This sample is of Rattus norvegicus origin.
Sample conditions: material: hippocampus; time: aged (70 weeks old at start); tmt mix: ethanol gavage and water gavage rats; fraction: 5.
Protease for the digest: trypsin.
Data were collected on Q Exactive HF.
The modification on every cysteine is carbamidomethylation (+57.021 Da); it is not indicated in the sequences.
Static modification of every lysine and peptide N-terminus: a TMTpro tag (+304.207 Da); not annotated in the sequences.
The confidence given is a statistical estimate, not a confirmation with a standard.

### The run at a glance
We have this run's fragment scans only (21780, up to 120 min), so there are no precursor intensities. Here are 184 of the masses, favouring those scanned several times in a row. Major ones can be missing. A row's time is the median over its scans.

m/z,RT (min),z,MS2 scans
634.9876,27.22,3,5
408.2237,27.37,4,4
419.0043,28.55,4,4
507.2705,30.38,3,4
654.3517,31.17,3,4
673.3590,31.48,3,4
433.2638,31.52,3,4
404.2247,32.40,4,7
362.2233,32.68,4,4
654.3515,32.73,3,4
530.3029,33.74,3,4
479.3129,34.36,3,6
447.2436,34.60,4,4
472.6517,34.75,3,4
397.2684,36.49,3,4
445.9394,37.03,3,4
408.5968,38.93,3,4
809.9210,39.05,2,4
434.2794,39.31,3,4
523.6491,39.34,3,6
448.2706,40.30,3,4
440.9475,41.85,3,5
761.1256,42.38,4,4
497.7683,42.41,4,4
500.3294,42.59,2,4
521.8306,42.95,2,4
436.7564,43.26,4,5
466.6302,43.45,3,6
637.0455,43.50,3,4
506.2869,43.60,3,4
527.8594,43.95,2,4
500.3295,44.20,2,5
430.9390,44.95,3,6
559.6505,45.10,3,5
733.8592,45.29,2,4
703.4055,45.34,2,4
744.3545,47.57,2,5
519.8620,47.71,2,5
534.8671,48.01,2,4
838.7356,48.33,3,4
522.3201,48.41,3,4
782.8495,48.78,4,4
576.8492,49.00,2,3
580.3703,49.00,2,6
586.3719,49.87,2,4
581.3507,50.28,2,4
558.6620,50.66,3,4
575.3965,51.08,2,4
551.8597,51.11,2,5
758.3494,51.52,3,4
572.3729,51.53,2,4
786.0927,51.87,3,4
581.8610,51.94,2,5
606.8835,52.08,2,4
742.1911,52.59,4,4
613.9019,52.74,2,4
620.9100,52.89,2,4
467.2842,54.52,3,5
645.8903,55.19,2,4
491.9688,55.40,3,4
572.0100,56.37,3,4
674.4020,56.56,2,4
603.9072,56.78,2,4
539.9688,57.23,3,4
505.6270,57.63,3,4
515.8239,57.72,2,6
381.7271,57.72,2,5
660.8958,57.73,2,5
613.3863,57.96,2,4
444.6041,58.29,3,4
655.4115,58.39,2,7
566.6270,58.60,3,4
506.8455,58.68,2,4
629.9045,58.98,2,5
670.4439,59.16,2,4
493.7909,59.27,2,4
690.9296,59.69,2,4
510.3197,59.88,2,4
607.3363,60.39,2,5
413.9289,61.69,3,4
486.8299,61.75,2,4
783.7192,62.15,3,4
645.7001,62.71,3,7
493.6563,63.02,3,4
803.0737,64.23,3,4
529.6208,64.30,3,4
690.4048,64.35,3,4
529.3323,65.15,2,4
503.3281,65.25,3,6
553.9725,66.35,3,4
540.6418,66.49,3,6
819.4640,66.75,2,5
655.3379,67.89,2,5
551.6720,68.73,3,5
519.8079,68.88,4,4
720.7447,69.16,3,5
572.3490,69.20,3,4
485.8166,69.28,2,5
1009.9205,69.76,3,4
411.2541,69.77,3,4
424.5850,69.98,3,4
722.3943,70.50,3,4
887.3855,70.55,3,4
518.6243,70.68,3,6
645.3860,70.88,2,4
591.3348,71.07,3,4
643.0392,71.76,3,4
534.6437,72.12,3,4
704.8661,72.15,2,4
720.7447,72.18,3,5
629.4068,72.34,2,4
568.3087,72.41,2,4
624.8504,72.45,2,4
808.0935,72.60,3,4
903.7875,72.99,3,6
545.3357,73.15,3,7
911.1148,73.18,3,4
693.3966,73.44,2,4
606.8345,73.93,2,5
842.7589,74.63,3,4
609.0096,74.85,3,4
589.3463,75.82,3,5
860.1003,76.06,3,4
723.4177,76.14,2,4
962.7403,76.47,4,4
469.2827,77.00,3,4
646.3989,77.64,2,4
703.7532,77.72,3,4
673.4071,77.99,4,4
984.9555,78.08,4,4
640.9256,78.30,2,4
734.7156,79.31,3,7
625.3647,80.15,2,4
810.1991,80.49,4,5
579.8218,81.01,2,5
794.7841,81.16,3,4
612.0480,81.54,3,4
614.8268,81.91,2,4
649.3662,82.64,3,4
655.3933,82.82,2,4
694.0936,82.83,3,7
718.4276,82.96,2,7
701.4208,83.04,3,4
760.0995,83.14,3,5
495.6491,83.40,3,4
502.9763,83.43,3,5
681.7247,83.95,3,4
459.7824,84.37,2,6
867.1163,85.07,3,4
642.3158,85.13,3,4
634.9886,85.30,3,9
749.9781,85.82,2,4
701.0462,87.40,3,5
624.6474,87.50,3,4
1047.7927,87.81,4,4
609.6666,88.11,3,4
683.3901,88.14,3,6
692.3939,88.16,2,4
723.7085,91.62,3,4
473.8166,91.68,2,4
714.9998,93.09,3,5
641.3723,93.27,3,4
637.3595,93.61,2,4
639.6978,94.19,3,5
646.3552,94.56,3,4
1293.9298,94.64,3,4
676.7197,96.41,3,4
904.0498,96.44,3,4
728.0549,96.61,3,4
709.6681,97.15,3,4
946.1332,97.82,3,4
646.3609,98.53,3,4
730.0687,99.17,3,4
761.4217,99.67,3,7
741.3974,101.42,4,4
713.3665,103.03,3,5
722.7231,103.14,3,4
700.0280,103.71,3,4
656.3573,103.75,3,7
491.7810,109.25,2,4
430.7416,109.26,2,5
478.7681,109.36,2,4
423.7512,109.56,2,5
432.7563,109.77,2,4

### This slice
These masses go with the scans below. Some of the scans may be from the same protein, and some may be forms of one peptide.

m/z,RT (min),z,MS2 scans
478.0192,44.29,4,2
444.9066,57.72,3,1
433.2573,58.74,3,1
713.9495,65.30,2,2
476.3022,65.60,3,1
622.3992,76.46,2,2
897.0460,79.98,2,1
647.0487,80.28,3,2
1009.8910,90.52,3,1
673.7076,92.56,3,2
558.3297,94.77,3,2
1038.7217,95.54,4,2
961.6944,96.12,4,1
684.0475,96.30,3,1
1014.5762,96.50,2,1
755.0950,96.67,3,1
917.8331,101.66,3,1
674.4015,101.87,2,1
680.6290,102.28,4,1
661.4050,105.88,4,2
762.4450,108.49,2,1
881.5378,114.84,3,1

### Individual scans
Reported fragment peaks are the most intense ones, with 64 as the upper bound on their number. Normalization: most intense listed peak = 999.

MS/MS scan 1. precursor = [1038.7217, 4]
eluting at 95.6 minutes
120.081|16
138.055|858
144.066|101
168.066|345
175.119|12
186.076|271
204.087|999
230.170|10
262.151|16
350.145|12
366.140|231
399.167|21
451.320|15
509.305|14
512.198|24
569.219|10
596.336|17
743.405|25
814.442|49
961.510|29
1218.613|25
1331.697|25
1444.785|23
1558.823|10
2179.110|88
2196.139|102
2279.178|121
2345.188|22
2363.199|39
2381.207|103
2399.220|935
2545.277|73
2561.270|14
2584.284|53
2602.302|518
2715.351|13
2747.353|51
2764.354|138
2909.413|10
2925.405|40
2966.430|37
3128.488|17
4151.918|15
Peaks accounted for:
204.087 → ox HexNAc
2399.220 → Y1
138.055 → ox HexNAc fragment
2602.302 → Y2
168.066 → ox HexNAc-2H2O
186.076 → ox HexNAc-H2O
366.140 → ox HexHexNAc
2764.354 → Y3
2196.139 → Y0
144.066 → ox HexNAc fragment
2545.277 → Y1+Fuc
814.442 → b5
961.510 → b6
1331.697 → b9
743.405 → b4
1218.613 → b8
512.198 → ox HexHexNAcFuc
1444.785 → b10
596.336 → b3
262.151 → y2
120.081 → imm. F
509.305 → b2
175.119 → y1
1558.823 → b11
Peptide call: GFSFAFEQLLNYNVSR, glycosylated (about 1956 Da of glycan, composition uncertain) [probable]

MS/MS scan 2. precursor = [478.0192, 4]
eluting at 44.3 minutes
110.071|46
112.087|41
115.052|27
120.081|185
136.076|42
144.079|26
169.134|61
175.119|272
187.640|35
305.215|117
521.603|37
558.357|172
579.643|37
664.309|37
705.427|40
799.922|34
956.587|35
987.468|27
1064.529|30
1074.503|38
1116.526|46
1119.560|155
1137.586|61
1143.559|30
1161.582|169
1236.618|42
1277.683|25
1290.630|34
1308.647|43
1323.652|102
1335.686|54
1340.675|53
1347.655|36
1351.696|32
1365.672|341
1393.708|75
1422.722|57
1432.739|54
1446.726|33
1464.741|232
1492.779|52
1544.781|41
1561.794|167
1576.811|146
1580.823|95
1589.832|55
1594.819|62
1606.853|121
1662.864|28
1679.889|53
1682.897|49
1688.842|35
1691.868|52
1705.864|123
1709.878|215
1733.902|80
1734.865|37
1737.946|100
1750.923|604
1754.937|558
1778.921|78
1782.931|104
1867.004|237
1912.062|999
Peaks accounted for: none made
Peptide call: no reliable match

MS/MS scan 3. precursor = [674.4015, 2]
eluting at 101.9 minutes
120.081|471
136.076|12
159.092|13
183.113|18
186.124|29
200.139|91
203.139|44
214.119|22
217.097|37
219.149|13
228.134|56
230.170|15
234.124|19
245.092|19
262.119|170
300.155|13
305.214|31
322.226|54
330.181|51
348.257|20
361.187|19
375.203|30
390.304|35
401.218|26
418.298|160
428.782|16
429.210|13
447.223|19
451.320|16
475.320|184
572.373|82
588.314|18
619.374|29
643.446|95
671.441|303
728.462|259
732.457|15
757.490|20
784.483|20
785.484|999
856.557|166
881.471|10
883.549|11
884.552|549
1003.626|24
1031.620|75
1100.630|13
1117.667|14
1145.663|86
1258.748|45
Peaks accounted for:
785.484 → b6
884.552 → b7
120.081 → imm. F
671.441 → b4
728.462 → b5
475.320 → b2
262.119 → int FN
856.557 → a7
418.298 → b1
643.446 → a4
200.139 → int NL-CO
1145.663 → b9
572.373 → b3
1031.620 → b8
228.134 → int NL
1258.748 → b10
203.139 → y2
390.304 → a1
305.214 → intact tag
375.203 → int FNL
1003.626 → a8
214.119 → int VGG
757.490 → a6
234.124 → int FN-CO
447.223 → y4-NH3
361.187 → int VFN
1117.667 → a9
300.155 → y3-NH3
Peptide call: LGPVGGVFNLA [confident]

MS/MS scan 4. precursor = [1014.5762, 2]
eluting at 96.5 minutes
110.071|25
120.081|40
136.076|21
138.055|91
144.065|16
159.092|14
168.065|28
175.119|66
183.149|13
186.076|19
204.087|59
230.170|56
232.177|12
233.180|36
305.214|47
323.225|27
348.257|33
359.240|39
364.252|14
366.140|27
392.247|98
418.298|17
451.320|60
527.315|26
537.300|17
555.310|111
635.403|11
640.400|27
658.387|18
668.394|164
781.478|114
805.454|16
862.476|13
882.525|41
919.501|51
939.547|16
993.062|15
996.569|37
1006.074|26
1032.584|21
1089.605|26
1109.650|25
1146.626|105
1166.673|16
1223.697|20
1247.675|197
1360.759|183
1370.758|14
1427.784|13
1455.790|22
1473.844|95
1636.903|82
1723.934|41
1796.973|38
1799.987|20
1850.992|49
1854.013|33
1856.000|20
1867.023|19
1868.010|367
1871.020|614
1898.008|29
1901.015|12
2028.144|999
Peaks accounted for:
2028.144 → precursor
1247.675 → y13
1360.759 → y14
668.394 → b3
781.478 → b4
555.310 → b2
1146.626 → y12
392.247 → b1
1473.844 → y15
1636.903 → y16
175.119 → y1
919.501 → y9
305.214 → intact tag
882.525 → b5
120.081 → imm. F
359.240 → y3
996.569 → b7
640.400 → a3
527.315 → a2
1089.605 → y11
1109.650 → b8
136.076 → imm. Y
1032.584 → y10
1223.697 → b10
658.387 → y6
537.300 → b2-H2O
939.547 → b6
805.454 → y7
1166.673 → b9
364.252 → a1
1370.758 → b11
1427.784 → b12
862.476 → y8
Peptide call: SYIITGGLGGFGLELAR [confident]

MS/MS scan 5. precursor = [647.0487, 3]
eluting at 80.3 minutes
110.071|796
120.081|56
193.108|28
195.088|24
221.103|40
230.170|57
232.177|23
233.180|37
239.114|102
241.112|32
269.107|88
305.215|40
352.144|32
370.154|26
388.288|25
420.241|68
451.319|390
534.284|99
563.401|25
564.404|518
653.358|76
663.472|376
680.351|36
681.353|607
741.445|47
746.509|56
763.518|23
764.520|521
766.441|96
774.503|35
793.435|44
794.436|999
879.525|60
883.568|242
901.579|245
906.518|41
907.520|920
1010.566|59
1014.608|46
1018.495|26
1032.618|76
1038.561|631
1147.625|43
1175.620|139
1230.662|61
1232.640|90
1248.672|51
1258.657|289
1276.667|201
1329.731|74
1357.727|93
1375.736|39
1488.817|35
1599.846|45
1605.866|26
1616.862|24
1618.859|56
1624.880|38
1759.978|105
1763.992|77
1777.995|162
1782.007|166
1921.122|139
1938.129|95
Peaks accounted for:
794.436 → b5
907.520 → b6
110.071 → imm. H
1038.561 → b7
681.353 → b4
764.520 → y4
564.404 → y2
451.319 → y1
663.472 → y3
1258.657 → b9-H2O
901.579 → y5
883.568 → y5-H2O
1276.667 → b9
1175.620 → b8
239.114 → int HT
534.284 → b3
766.441 → a5
1357.727 → b10-H2O
269.107 → int MH
653.358 → a4
1032.618 → y6
420.241 → b1
879.525 → a6
1010.566 → a7
746.509 → y4-H2O
120.081 → imm. F
1248.672 → a9
1014.608 → y6-H2O
1147.625 → a8
305.215 → intact tag
221.103 → int HT-H2O
1375.736 → b10
1488.817 → b11
352.144 → int MHT-H2O
241.112 → int MH-CO
370.154 → int MHT
Peptide call: DGGFLLMHTVLK [confident]

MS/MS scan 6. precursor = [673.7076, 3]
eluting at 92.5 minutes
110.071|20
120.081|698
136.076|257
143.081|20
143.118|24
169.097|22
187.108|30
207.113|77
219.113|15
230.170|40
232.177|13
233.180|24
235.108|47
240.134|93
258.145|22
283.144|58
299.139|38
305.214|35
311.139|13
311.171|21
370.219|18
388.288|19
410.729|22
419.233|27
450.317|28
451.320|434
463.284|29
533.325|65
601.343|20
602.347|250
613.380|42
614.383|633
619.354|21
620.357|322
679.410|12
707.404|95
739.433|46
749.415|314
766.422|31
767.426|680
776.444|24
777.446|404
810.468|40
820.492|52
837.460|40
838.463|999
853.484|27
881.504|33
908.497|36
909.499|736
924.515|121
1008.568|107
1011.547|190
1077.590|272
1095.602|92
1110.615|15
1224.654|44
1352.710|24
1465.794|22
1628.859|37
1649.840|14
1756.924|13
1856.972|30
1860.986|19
Peaks accounted for:
838.463 → b5
909.499 → b6
120.081 → imm. F
767.426 → b4
614.383 → y2
451.320 → y1
777.446 → y3
620.357 → b3
749.415 → b4-H2O
1077.590 → b8-H2O
136.076 → imm. Y
602.347 → b3-H2O
1011.547 → y5
924.515 → y4
1008.568 → b7
240.134 → int AVS-H2O
1095.602 → b8
207.113 → int SF-CO
533.325 → b2
283.144 → int FY-CO
235.108 → int SF
739.433 → a4
1224.654 → b9-H2O
810.468 → a5
305.214 → intact tag
881.504 → a6
187.108 → int VS
258.145 → int AVS
169.097 → int VS-H2O
143.081 → int AA
219.113 → int FA
1110.615 → y6
311.139 → int FY
Peptide call: DLSFAAVSFYYK [confident]

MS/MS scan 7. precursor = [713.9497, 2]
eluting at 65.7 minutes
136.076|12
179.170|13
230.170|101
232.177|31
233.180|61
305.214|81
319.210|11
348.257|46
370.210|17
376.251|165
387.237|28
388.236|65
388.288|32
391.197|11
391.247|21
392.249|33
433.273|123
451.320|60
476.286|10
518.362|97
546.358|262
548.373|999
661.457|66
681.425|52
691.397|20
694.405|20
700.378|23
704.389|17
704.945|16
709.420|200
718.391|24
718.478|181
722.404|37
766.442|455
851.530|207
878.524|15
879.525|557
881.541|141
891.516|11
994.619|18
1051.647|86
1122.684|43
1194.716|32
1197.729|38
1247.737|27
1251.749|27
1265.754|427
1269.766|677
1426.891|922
Peaks accounted for:
548.373 → y2
1426.891 → precursor
879.525 → b6
766.442 → b5
546.358 → b3
851.530 → a6
709.420 → b4
718.478 → y4
376.251 → b1
881.541 → y5
433.273 → b2
518.362 → a3
1051.647 → y7
305.214 → intact tag
661.457 → y3
451.320 → y1
681.425 → a4
348.257 → a1
994.619 → y6
704.945 → precursor-H2O^2
136.076 → imm. Y
391.197 → int GLYG
Peptide call: AGLYGLPK [confident]

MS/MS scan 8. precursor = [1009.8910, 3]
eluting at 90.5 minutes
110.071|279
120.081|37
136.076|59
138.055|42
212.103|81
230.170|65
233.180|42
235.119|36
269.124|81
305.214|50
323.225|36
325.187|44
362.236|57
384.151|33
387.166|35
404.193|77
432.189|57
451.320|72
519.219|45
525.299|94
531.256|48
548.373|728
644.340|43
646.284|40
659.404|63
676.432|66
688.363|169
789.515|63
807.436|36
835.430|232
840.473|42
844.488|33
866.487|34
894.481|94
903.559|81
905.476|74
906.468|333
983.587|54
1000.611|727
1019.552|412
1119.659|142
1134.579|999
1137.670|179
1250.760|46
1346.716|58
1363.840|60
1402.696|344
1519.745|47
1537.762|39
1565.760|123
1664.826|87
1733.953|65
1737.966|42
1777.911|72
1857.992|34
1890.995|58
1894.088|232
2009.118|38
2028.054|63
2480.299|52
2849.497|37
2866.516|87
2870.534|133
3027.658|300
Peaks accounted for:
1134.579 → b7
548.373 → y2
1000.611 → y6
1019.552 → b6
1402.696 → b10
906.468 → b5
3027.658 → precursor
110.071 → imm. H
1894.088 → y14
835.430 → b4
1137.670 → y7
688.363 → b3
1565.760 → b11
525.299 → b2
1664.826 → b12
212.103 → int PN
269.124 → int PNG
903.559 → y5
1777.911 → b13
451.320 → y1
676.432 → y3
2028.054 → b15
659.404 → y3-NH3
789.515 → y4
1363.840 → y9
136.076 → imm. Y
1890.995 → b14
432.189 → int PNGY
362.236 → b1
983.587 → y6-NH3
2480.299 → b19
305.214 → intact tag
531.256 → int PNGYV
1250.760 → y8
325.187 → int PNL
644.340 → int PNGYVL
1537.762 → a11
2009.118 → y15
120.081 → imm. F
235.119 → int HP
807.436 → a4
384.151 → int DPNG
Peptide call: GYYFAIDPNGYVLLHPNLQPK [confident]

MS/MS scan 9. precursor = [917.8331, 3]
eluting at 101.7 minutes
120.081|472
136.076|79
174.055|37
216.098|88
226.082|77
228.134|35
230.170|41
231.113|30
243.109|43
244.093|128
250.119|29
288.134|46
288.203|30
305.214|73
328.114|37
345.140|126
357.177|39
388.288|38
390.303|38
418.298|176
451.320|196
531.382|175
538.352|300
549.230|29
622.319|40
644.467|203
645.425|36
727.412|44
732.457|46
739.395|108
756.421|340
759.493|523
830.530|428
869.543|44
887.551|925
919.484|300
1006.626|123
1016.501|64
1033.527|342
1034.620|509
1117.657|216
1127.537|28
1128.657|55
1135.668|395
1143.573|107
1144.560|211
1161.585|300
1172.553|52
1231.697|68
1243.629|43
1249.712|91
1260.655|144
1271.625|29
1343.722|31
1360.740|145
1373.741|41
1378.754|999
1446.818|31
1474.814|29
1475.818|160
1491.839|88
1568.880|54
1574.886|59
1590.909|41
Peaks accounted for:
1378.754 → b10
887.551 → b6
759.493 → b4
1034.620 → b7
120.081 → imm. F
830.530 → b5
1135.668 → b8
1033.527 → y5
756.421 → y3
538.352 → y2
919.484 → y4
1161.585 → y6
1117.657 → b8-H2O
1144.560 → y6-NH3
644.467 → b3
451.320 → y1
418.298 → b1
531.382 → b2
1360.740 → b10-H2O
1260.655 → y7
244.093 → int NE
345.140 → int TNE
1006.626 → a7
739.395 → y3-NH3
1143.573 → y6-H2O
1249.712 → b9
216.098 → int TN
1491.839 → b11
136.076 → imm. Y
226.082 → int NE-H2O
305.214 → intact tag
1231.697 → b9-H2O
1016.501 → y5-NH3
869.543 → b6-H2O
243.109 → int QN
1243.629 → y7-NH3
1373.741 → y8
1590.909 → b12
622.319 → y7-NH3^2
357.177 → int NEL
390.303 → a1
228.134 → int VQ
1474.814 → b11-NH3
Peptide call: ILLDAGFTNELVQNYW(diox)SK [probable]

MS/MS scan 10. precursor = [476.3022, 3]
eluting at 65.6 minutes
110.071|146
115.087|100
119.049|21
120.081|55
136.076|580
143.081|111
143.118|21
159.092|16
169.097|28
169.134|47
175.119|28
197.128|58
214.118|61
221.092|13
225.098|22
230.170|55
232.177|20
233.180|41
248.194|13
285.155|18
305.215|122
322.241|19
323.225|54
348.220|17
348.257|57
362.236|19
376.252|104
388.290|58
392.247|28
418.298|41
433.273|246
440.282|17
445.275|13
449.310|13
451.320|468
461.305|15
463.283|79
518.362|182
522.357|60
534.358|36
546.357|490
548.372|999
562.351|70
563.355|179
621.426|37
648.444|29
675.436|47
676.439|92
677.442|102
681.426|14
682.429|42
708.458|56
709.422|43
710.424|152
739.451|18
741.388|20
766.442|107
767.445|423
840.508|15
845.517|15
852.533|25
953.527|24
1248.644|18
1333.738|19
Same neutral mass as scan 7, in a different charge state and at about the same time. Shared peaks include scan 7's b1, b2, b3, b4, b5, y1 and y2.
Peaks accounted for:
548.372 → y2
136.076 → imm. Y
546.357 → b3
451.320 → y1
433.273 → b2
518.362 → a3
305.215 → intact tag
766.442 → b5
376.252 → b1
348.257 → a1
709.422 → b4
681.426 → a4
221.092 → int YG
Peptide call: AGLYGLPK [confident]

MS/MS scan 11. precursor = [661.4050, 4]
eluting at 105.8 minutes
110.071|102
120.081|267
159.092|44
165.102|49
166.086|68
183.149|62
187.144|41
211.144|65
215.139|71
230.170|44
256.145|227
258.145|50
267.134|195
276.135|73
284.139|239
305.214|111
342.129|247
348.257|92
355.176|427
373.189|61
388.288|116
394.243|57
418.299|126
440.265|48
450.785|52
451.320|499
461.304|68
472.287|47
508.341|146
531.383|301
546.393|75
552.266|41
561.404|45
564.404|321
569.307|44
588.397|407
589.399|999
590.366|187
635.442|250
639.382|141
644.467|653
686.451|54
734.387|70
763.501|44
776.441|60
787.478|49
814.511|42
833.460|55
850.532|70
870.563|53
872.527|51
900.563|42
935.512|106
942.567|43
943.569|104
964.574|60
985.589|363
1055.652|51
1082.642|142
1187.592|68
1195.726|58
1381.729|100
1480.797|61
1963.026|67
Peaks accounted for:
644.467 → b3
451.320 → y1
985.589 → b6
564.404 → y2
531.383 → b2
635.442 → y3
342.129 → int PED
1082.642 → b7
418.299 → b1
305.214 → intact tag
546.393 → y2-H2O
850.532 → y5
964.574 → y6
1195.726 → b8
870.563 → b5
258.145 → int ISG
763.501 → y4
552.266 → int PEDPL
Peptide call: LLLPEDPLISGLLNSQALK [confident]

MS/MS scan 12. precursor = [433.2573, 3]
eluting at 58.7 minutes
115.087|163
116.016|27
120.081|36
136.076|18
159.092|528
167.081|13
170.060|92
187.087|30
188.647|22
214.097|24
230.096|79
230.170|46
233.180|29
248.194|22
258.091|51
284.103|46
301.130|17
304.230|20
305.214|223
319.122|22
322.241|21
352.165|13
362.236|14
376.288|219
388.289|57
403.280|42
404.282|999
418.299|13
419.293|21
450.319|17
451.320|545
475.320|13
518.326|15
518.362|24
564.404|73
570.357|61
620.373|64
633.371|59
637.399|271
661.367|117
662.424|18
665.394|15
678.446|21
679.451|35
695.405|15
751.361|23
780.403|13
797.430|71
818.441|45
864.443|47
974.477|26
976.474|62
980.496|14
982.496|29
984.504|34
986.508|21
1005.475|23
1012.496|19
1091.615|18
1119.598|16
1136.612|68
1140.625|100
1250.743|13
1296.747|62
Peaks accounted for: none made
Peptide call: no peptide assigned

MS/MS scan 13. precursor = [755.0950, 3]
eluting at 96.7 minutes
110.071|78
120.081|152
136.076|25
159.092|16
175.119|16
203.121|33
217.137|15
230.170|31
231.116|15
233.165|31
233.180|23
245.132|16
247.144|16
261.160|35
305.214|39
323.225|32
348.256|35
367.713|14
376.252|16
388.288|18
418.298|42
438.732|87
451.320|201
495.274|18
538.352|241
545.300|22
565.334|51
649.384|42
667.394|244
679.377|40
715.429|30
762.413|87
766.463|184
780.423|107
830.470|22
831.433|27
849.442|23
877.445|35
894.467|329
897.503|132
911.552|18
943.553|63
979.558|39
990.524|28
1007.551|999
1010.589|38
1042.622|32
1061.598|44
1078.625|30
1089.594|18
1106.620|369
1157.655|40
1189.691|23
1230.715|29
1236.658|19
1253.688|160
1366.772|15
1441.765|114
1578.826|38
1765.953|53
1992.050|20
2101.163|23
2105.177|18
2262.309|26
Peaks accounted for:
1007.551 → b6
1106.620 → b7
894.467 → b5
667.394 → y3
538.352 → y2
451.320 → y1
766.463 → y4
1253.688 → b8
120.081 → imm. F
897.503 → y5
780.423 → b4
762.413 → b4-H2O
943.553 → b6-CH4SO
565.334 → b2
418.298 → b1
649.384 → y3-H2O
1157.655 → y7
679.377 → b3
305.214 → intact tag
979.558 → a6
1010.589 → y6
261.160 → int FI
877.445 → b5-NH3
203.121 → int MV-CO
1042.622 → b7-CH4SO
233.165 → int FI-CO
1078.625 → a7
990.524 → b6-NH3
1189.691 → b8-CH4SO
830.470 → b5-CH4SO
1236.658 → b8-NH3
1089.594 → b7-NH3
245.132 → int IM
247.144 → int VF
1366.772 → b9
217.137 → int IM-CO
231.116 → int MV
Peptide call: LM(ox)NTNLVFIMVESK [confident]

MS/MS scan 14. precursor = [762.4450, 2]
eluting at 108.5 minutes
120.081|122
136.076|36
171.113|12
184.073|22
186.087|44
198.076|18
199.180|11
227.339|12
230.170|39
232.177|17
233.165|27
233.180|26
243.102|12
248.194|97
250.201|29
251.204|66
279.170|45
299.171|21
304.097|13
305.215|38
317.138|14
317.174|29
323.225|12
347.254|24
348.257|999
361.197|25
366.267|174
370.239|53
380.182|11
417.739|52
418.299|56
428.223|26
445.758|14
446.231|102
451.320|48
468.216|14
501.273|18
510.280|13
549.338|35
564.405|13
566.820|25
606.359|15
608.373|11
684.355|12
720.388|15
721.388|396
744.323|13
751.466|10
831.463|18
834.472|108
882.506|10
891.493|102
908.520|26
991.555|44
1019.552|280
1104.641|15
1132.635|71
Peaks accounted for:
721.388 → b4
1019.552 → b7
120.081 → imm. F
834.472 → b5
891.493 → b6
1132.635 → b8
418.299 → b1
279.170 → y2
991.555 → a7
305.215 → intact tag
549.338 → b2
299.171 → int LGQ
1104.641 → a8
606.359 → b3
304.097 → int MGD
Peptide call: LMGDLGQLIFL [confident]

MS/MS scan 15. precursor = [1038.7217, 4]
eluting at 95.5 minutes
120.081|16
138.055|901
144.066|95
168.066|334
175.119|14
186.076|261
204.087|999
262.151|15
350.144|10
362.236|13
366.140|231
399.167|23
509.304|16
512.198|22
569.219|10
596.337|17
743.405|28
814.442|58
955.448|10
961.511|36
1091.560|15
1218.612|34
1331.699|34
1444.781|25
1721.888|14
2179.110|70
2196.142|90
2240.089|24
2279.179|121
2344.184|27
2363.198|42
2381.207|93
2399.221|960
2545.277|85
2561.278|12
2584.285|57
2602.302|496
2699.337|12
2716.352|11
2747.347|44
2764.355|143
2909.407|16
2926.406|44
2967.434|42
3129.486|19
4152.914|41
Peaks accounted for:
204.087 → ox HexNAc
2399.221 → Y1
138.055 → ox HexNAc fragment
2602.302 → Y2
168.066 → ox HexNAc-2H2O
186.076 → ox HexNAc-H2O
366.140 → ox HexHexNAc
2764.355 → Y3
144.066 → ox HexNAc fragment
2196.142 → Y0
2545.277 → Y1+Fuc
814.442 → b5
2926.406 → Y4
961.511 → b6
1218.612 → b8
1331.699 → b9
743.405 → b4
1444.781 → b10
512.198 → ox HexHexNAcFuc
596.337 → b3
509.304 → b2
120.081 → imm. F
262.151 → y2
175.119 → y1
1721.888 → b12
362.236 → b1
Peptide call: GFSFAFEQLLNYNVSR, glycosylated (about 1956 Da of glycan, composition uncertain) [probable]

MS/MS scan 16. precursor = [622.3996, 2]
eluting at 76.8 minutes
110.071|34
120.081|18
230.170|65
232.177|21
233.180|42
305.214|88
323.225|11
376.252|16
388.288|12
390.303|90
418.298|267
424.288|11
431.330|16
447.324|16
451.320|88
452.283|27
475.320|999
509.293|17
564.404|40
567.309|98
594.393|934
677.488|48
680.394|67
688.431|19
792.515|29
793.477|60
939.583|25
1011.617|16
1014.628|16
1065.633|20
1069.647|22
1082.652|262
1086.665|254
Peaks accounted for: none made
Peptide call: unidentified

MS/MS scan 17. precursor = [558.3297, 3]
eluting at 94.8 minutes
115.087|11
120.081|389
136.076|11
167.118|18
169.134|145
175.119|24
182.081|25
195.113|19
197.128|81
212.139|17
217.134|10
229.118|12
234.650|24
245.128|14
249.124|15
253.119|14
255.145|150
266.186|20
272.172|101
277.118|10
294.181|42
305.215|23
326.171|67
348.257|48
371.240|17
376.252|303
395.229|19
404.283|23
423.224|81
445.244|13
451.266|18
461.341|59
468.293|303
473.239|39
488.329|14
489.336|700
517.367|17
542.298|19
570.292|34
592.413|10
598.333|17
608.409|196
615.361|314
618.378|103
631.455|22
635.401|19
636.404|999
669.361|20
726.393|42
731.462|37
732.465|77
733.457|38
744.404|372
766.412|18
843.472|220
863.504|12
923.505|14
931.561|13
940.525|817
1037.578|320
Peaks accounted for:
636.404 → b3
940.525 → y8
489.336 → b2
120.081 → imm. F
744.404 → y6
1037.578 → y9
615.361 → y5
376.252 → b1
468.293 → y4
843.472 → y7
608.409 → a3
255.145 → y2-NH3
169.134 → int PV-CO
272.172 → y2
197.128 → int PV
423.224 → int PPVE
326.171 → int PVE
461.341 → a2
348.257 → a1
294.181 → int PPV
726.393 → y6-H2O
473.239 → int PVEF
733.457 → b4
570.292 → int PPVEF
234.650 → y4^2
175.119 → y1
305.215 → intact tag
669.361 → int PVEFPV
195.113 → int PP
167.118 → int PP-CO
451.266 → y4-NH3
371.240 → y3
598.333 → y5-NH3
249.124 → int EF-CO
923.505 → y8-NH3
245.128 → int FP
229.118 → int VE
217.134 → int FP-CO
277.118 → int EF
Peptide call: ALFPPVEFPVPR [confident]

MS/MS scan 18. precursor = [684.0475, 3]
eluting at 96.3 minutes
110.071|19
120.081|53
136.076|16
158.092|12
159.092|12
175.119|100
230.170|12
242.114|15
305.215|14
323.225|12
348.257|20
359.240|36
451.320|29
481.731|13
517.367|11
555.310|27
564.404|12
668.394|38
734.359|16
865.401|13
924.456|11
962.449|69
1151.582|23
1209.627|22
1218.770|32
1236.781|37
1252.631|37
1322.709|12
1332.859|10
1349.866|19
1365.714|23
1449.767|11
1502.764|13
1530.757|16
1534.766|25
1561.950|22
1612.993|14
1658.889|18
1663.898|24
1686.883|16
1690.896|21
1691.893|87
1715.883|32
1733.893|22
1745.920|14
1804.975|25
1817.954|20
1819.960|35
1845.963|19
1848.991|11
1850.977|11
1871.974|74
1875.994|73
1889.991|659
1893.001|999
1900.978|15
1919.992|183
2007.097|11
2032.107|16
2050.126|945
Peaks accounted for:
2050.126 → precursor
175.119 → y1
1691.893 → b14
120.081 → imm. F
668.394 → b3
1252.631 → y13-NH3
359.240 → y3
555.310 → b2
1804.975 → b15
1663.898 → a14
1151.582 → y12-NH3
1365.714 → y14-NH3
1658.889 → y16
136.076 → imm. Y
305.215 → intact tag
158.092 → y1-NH3
924.456 → y9-NH3
Peptide call: SYIITGGLGGFGLELAR with a sodium ion in place of a proton (+21.982 Da); the site is not settled [possible]

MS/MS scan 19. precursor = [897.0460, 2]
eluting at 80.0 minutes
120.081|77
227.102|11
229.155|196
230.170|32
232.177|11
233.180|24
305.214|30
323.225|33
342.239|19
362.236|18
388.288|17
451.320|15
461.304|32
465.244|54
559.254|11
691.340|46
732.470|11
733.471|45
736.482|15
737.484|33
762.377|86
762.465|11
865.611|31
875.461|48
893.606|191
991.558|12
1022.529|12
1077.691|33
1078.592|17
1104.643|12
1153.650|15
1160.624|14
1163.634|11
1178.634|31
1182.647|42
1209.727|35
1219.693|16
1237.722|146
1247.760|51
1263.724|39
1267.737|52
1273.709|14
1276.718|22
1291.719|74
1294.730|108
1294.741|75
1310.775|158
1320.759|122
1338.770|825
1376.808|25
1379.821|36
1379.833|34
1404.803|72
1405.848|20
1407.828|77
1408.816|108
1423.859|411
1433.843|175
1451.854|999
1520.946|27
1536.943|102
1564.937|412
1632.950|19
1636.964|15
Peaks accounted for:
1451.854 → b8
1338.770 → b7
1564.937 → b9
1423.859 → a8
229.155 → y2
893.606 → b3
1433.843 → b8-H2O
1310.775 → a7
1237.722 → b6
1320.759 → b7-H2O
1536.943 → a9
1209.727 → a6
1077.691 → b5
461.304 → b2
865.611 → a3
305.214 → intact tag
342.239 → y3
362.236 → b1
559.254 → int PSCTI
Peptide call: GVKPSCTIIPL [confident]

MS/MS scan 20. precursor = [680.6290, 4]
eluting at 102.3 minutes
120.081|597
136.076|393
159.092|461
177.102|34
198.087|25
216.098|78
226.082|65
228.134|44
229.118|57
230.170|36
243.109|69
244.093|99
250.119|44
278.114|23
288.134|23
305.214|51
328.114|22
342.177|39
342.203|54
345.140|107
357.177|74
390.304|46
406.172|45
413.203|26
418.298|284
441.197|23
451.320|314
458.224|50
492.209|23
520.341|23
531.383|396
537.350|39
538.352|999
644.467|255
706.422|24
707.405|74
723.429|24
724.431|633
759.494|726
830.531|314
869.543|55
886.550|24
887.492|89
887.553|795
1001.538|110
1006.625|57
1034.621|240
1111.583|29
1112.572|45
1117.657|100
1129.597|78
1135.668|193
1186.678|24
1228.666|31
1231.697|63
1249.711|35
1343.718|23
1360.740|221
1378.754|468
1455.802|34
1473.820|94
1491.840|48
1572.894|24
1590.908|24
Relative to scan 9, the neutral mass is about 31.99 Da lighter. The peaks in common include that scan's b7, b8, b9, b10, b11, b12, y1 and y2. Moved by the same mass: that scan's y3 to 724.431, y4 to 887.492, y5 to 1001.538, y6 to 1129.597, y7 to 1228.666.
Peaks accounted for:
538.352 → y2
887.553 → b6
759.494 → b4
724.431 → y3
120.081 → imm. F
1378.754 → b10
159.092 → imm. W
531.383 → b2
136.076 → imm. Y
830.531 → b5
451.320 → y1
418.298 → b1
644.467 → b3
1034.621 → b7
1360.740 → b10-H2O
1135.668 → b8
1001.538 → y5
345.140 → int TNE
1117.657 → b8-H2O
244.093 → int NE
1473.820 → b11-H2O
887.492 → y4
216.098 → int TN
1129.597 → y6
707.405 → y3-NH3
357.177 → int NEL
243.109 → int QN
226.082 → int NE-H2O
1231.697 → b9-H2O
1006.625 → a7
229.118 → int LD
869.543 → b6-H2O
342.203 → int LLD
305.214 → intact tag
458.224 → int TNEL
1491.840 → b11
390.304 → a1
406.172 → int QNY
1112.572 → y6-NH3
228.134 → int VQ
250.119 → int NY-CO
342.177 → int VQN
1249.711 → b9
1228.666 → y7
1111.583 → y6-H2O
198.087 → int TN-H2O
1572.894 → b12-H2O
706.422 → y3-H2O
1590.908 → b12
520.341 → y2-H2O
492.209 → int FTNE
278.114 → int NY
Peptide call: ILLDAGFTNELVQNYWSK [confident]

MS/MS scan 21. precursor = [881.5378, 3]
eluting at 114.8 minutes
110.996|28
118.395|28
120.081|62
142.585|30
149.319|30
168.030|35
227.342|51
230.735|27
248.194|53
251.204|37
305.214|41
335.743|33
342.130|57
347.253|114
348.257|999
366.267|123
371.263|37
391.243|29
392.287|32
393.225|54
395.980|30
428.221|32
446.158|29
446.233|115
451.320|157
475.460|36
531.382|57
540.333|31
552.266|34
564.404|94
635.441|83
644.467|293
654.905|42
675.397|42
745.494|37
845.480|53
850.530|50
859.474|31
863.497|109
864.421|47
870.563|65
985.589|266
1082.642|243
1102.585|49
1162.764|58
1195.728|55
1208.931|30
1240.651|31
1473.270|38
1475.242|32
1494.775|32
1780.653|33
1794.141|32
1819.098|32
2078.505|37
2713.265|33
The same neutral mass as scan 11, at another charge, but 9 min later. Recurring here: scan 11's b5, b6, b7, b8, y1, y2, y3 and y5.
Peaks accounted for:
644.467 → b3
985.589 → b6
1082.642 → b7
451.320 → y1
564.404 → y2
635.441 → y3
870.563 → b5
531.382 → b2
342.130 → int PED
1195.728 → b8
850.530 → y5
305.214 → intact tag
745.494 → y4-H2O
552.266 → int PEDPL
Peptide call: LLLPEDPLISGLLNSQALK [confident]

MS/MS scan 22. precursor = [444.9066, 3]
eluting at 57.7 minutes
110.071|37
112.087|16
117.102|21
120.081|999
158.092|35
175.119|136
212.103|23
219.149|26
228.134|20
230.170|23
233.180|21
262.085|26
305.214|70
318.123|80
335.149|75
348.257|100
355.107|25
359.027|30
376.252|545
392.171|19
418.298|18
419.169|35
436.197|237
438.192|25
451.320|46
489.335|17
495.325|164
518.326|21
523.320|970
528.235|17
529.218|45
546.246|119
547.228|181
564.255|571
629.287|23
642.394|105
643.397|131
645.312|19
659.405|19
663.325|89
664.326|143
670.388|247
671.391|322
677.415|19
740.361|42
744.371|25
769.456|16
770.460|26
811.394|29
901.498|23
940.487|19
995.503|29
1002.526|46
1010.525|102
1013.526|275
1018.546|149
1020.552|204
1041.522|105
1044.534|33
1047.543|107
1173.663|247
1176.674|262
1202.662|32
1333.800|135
Peaks accounted for:
120.081 → imm. F
523.320 → b2
564.255 → y4
376.252 → b1
670.388 → b3
436.197 → y3
547.228 → y4-NH3
495.325 → a2
175.119 → y1
546.246 → y4-H2O
642.394 → a3
348.257 → a1
663.325 → y5
318.123 → y2-NH3
335.149 → y2
305.214 → intact tag
419.169 → y3-NH3
158.092 → y1-NH3
262.085 → int TC
228.134 → int VQ
645.312 → y5-H2O
769.456 → b4
112.087 → imm. R-NH3
Peptide call: AFFVQTCR [confident]

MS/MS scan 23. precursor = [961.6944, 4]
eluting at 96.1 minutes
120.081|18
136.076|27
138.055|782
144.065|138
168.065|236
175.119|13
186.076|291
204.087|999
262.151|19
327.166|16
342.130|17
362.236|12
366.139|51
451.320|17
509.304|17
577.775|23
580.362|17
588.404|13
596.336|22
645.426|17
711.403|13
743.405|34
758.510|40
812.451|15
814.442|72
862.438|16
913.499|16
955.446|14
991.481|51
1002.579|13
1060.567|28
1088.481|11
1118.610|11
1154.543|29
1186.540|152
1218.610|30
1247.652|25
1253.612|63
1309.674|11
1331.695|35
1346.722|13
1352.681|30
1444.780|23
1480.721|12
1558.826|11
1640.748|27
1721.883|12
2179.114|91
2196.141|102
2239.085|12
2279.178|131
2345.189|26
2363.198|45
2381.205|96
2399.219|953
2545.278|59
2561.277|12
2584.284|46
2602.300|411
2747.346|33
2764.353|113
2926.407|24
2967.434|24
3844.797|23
Peaks accounted for:
204.087 → ox HexNAc
2399.219 → Y1
138.055 → ox HexNAc fragment
2602.300 → Y2
186.076 → ox HexNAc-H2O
168.065 → ox HexNAc-2H2O
144.065 → ox HexNAc fragment
2764.353 → Y3
2196.141 → Y0
814.442 → b5
2545.278 → Y1+Fuc
366.139 → ox HexHexNAc
1331.695 → b9
743.405 → b4
1218.610 → b8
136.076 → imm. Y
2926.407 → Y4
1444.780 → b10
596.336 → b3
262.151 → y2
120.081 → imm. F
509.304 → b2
175.119 → y1
1721.883 → b12
362.236 → b1
1558.826 → b11
Peptide call: GFSFAFEQLLNYN(HexNAc5Hex3Fuc1)VSR [probable]

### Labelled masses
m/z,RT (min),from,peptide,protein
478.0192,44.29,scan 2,unassigned,-
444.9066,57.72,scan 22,AFFVQTCR,Hmgb1 (or a close relative)
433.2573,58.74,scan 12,unassigned,-
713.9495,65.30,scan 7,AGLYGLPK,Fasn
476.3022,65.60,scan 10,AGLYGLPK,Fasn
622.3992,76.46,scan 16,unassigned,-
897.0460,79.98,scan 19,GVKPSCTIIPL,Fasn
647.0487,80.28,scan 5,DGGFLLMHTVLK,Fasn
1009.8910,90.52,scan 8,GYYFAIDPNGYVLLHPNLQPK,Cacna2d1
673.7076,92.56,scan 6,DLSFAAVSFYYK,Fasn
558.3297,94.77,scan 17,ALFPPVEFPVPR,Fasn
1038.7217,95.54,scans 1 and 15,"GFSFAFEQLLNYNVSR with an N-glycan of about 1956 Da, composition not settled",a variant or close relative of Cacna2d1
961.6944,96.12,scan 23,GFSFAFEQLLNYN(HexNAc5Hex3Fuc1)VSR,a variant or close relative of Cacna2d1
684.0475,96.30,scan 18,"SYIITGGLGGFGLELAR, carrying a sodium ion in place of a proton (+21.982 Da) at an undetermined site (only a guess)","Fasn, if the peptide is right"
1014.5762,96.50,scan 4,SYIITGGLGGFGLELAR,Fasn
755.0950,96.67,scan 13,LM(ox)NTNLVFIMVESK,Cacna2d1
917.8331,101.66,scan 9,ILLDAGFTNELVQNYW(diox)SK,Cacna2d1
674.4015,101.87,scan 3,LGPVGGVFNLA,Fasn
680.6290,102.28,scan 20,ILLDAGFTNELVQNYWSK,Cacna2d1
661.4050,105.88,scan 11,LLLPEDPLISGLLNSQALK,Fasn
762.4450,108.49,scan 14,LMGDLGQLIFL,Ndufa9
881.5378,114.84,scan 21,LLLPEDPLISGLLNSQALK,Fasn

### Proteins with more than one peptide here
- Scans 1, 8, 9, 13, 15, 20 and 23: 4 peptides of Voltage-dependent calcium channel subunit alpha-2/delta-1 (Cacna2d1, P54290) or of its close relatives.
- Scans 3, 4, 5, 6, 7, 10, 11, 17, 19 and 21: 8 peptides of Fatty acid synthase (Fasn, P12785). These scans cover residues 42-49, 774-784, 814-825, 1202-1220, 1333-1344, 1880-1896, 1956-1966 and 2409-2420 of its 2505 residues. Scan 18 may belong here too.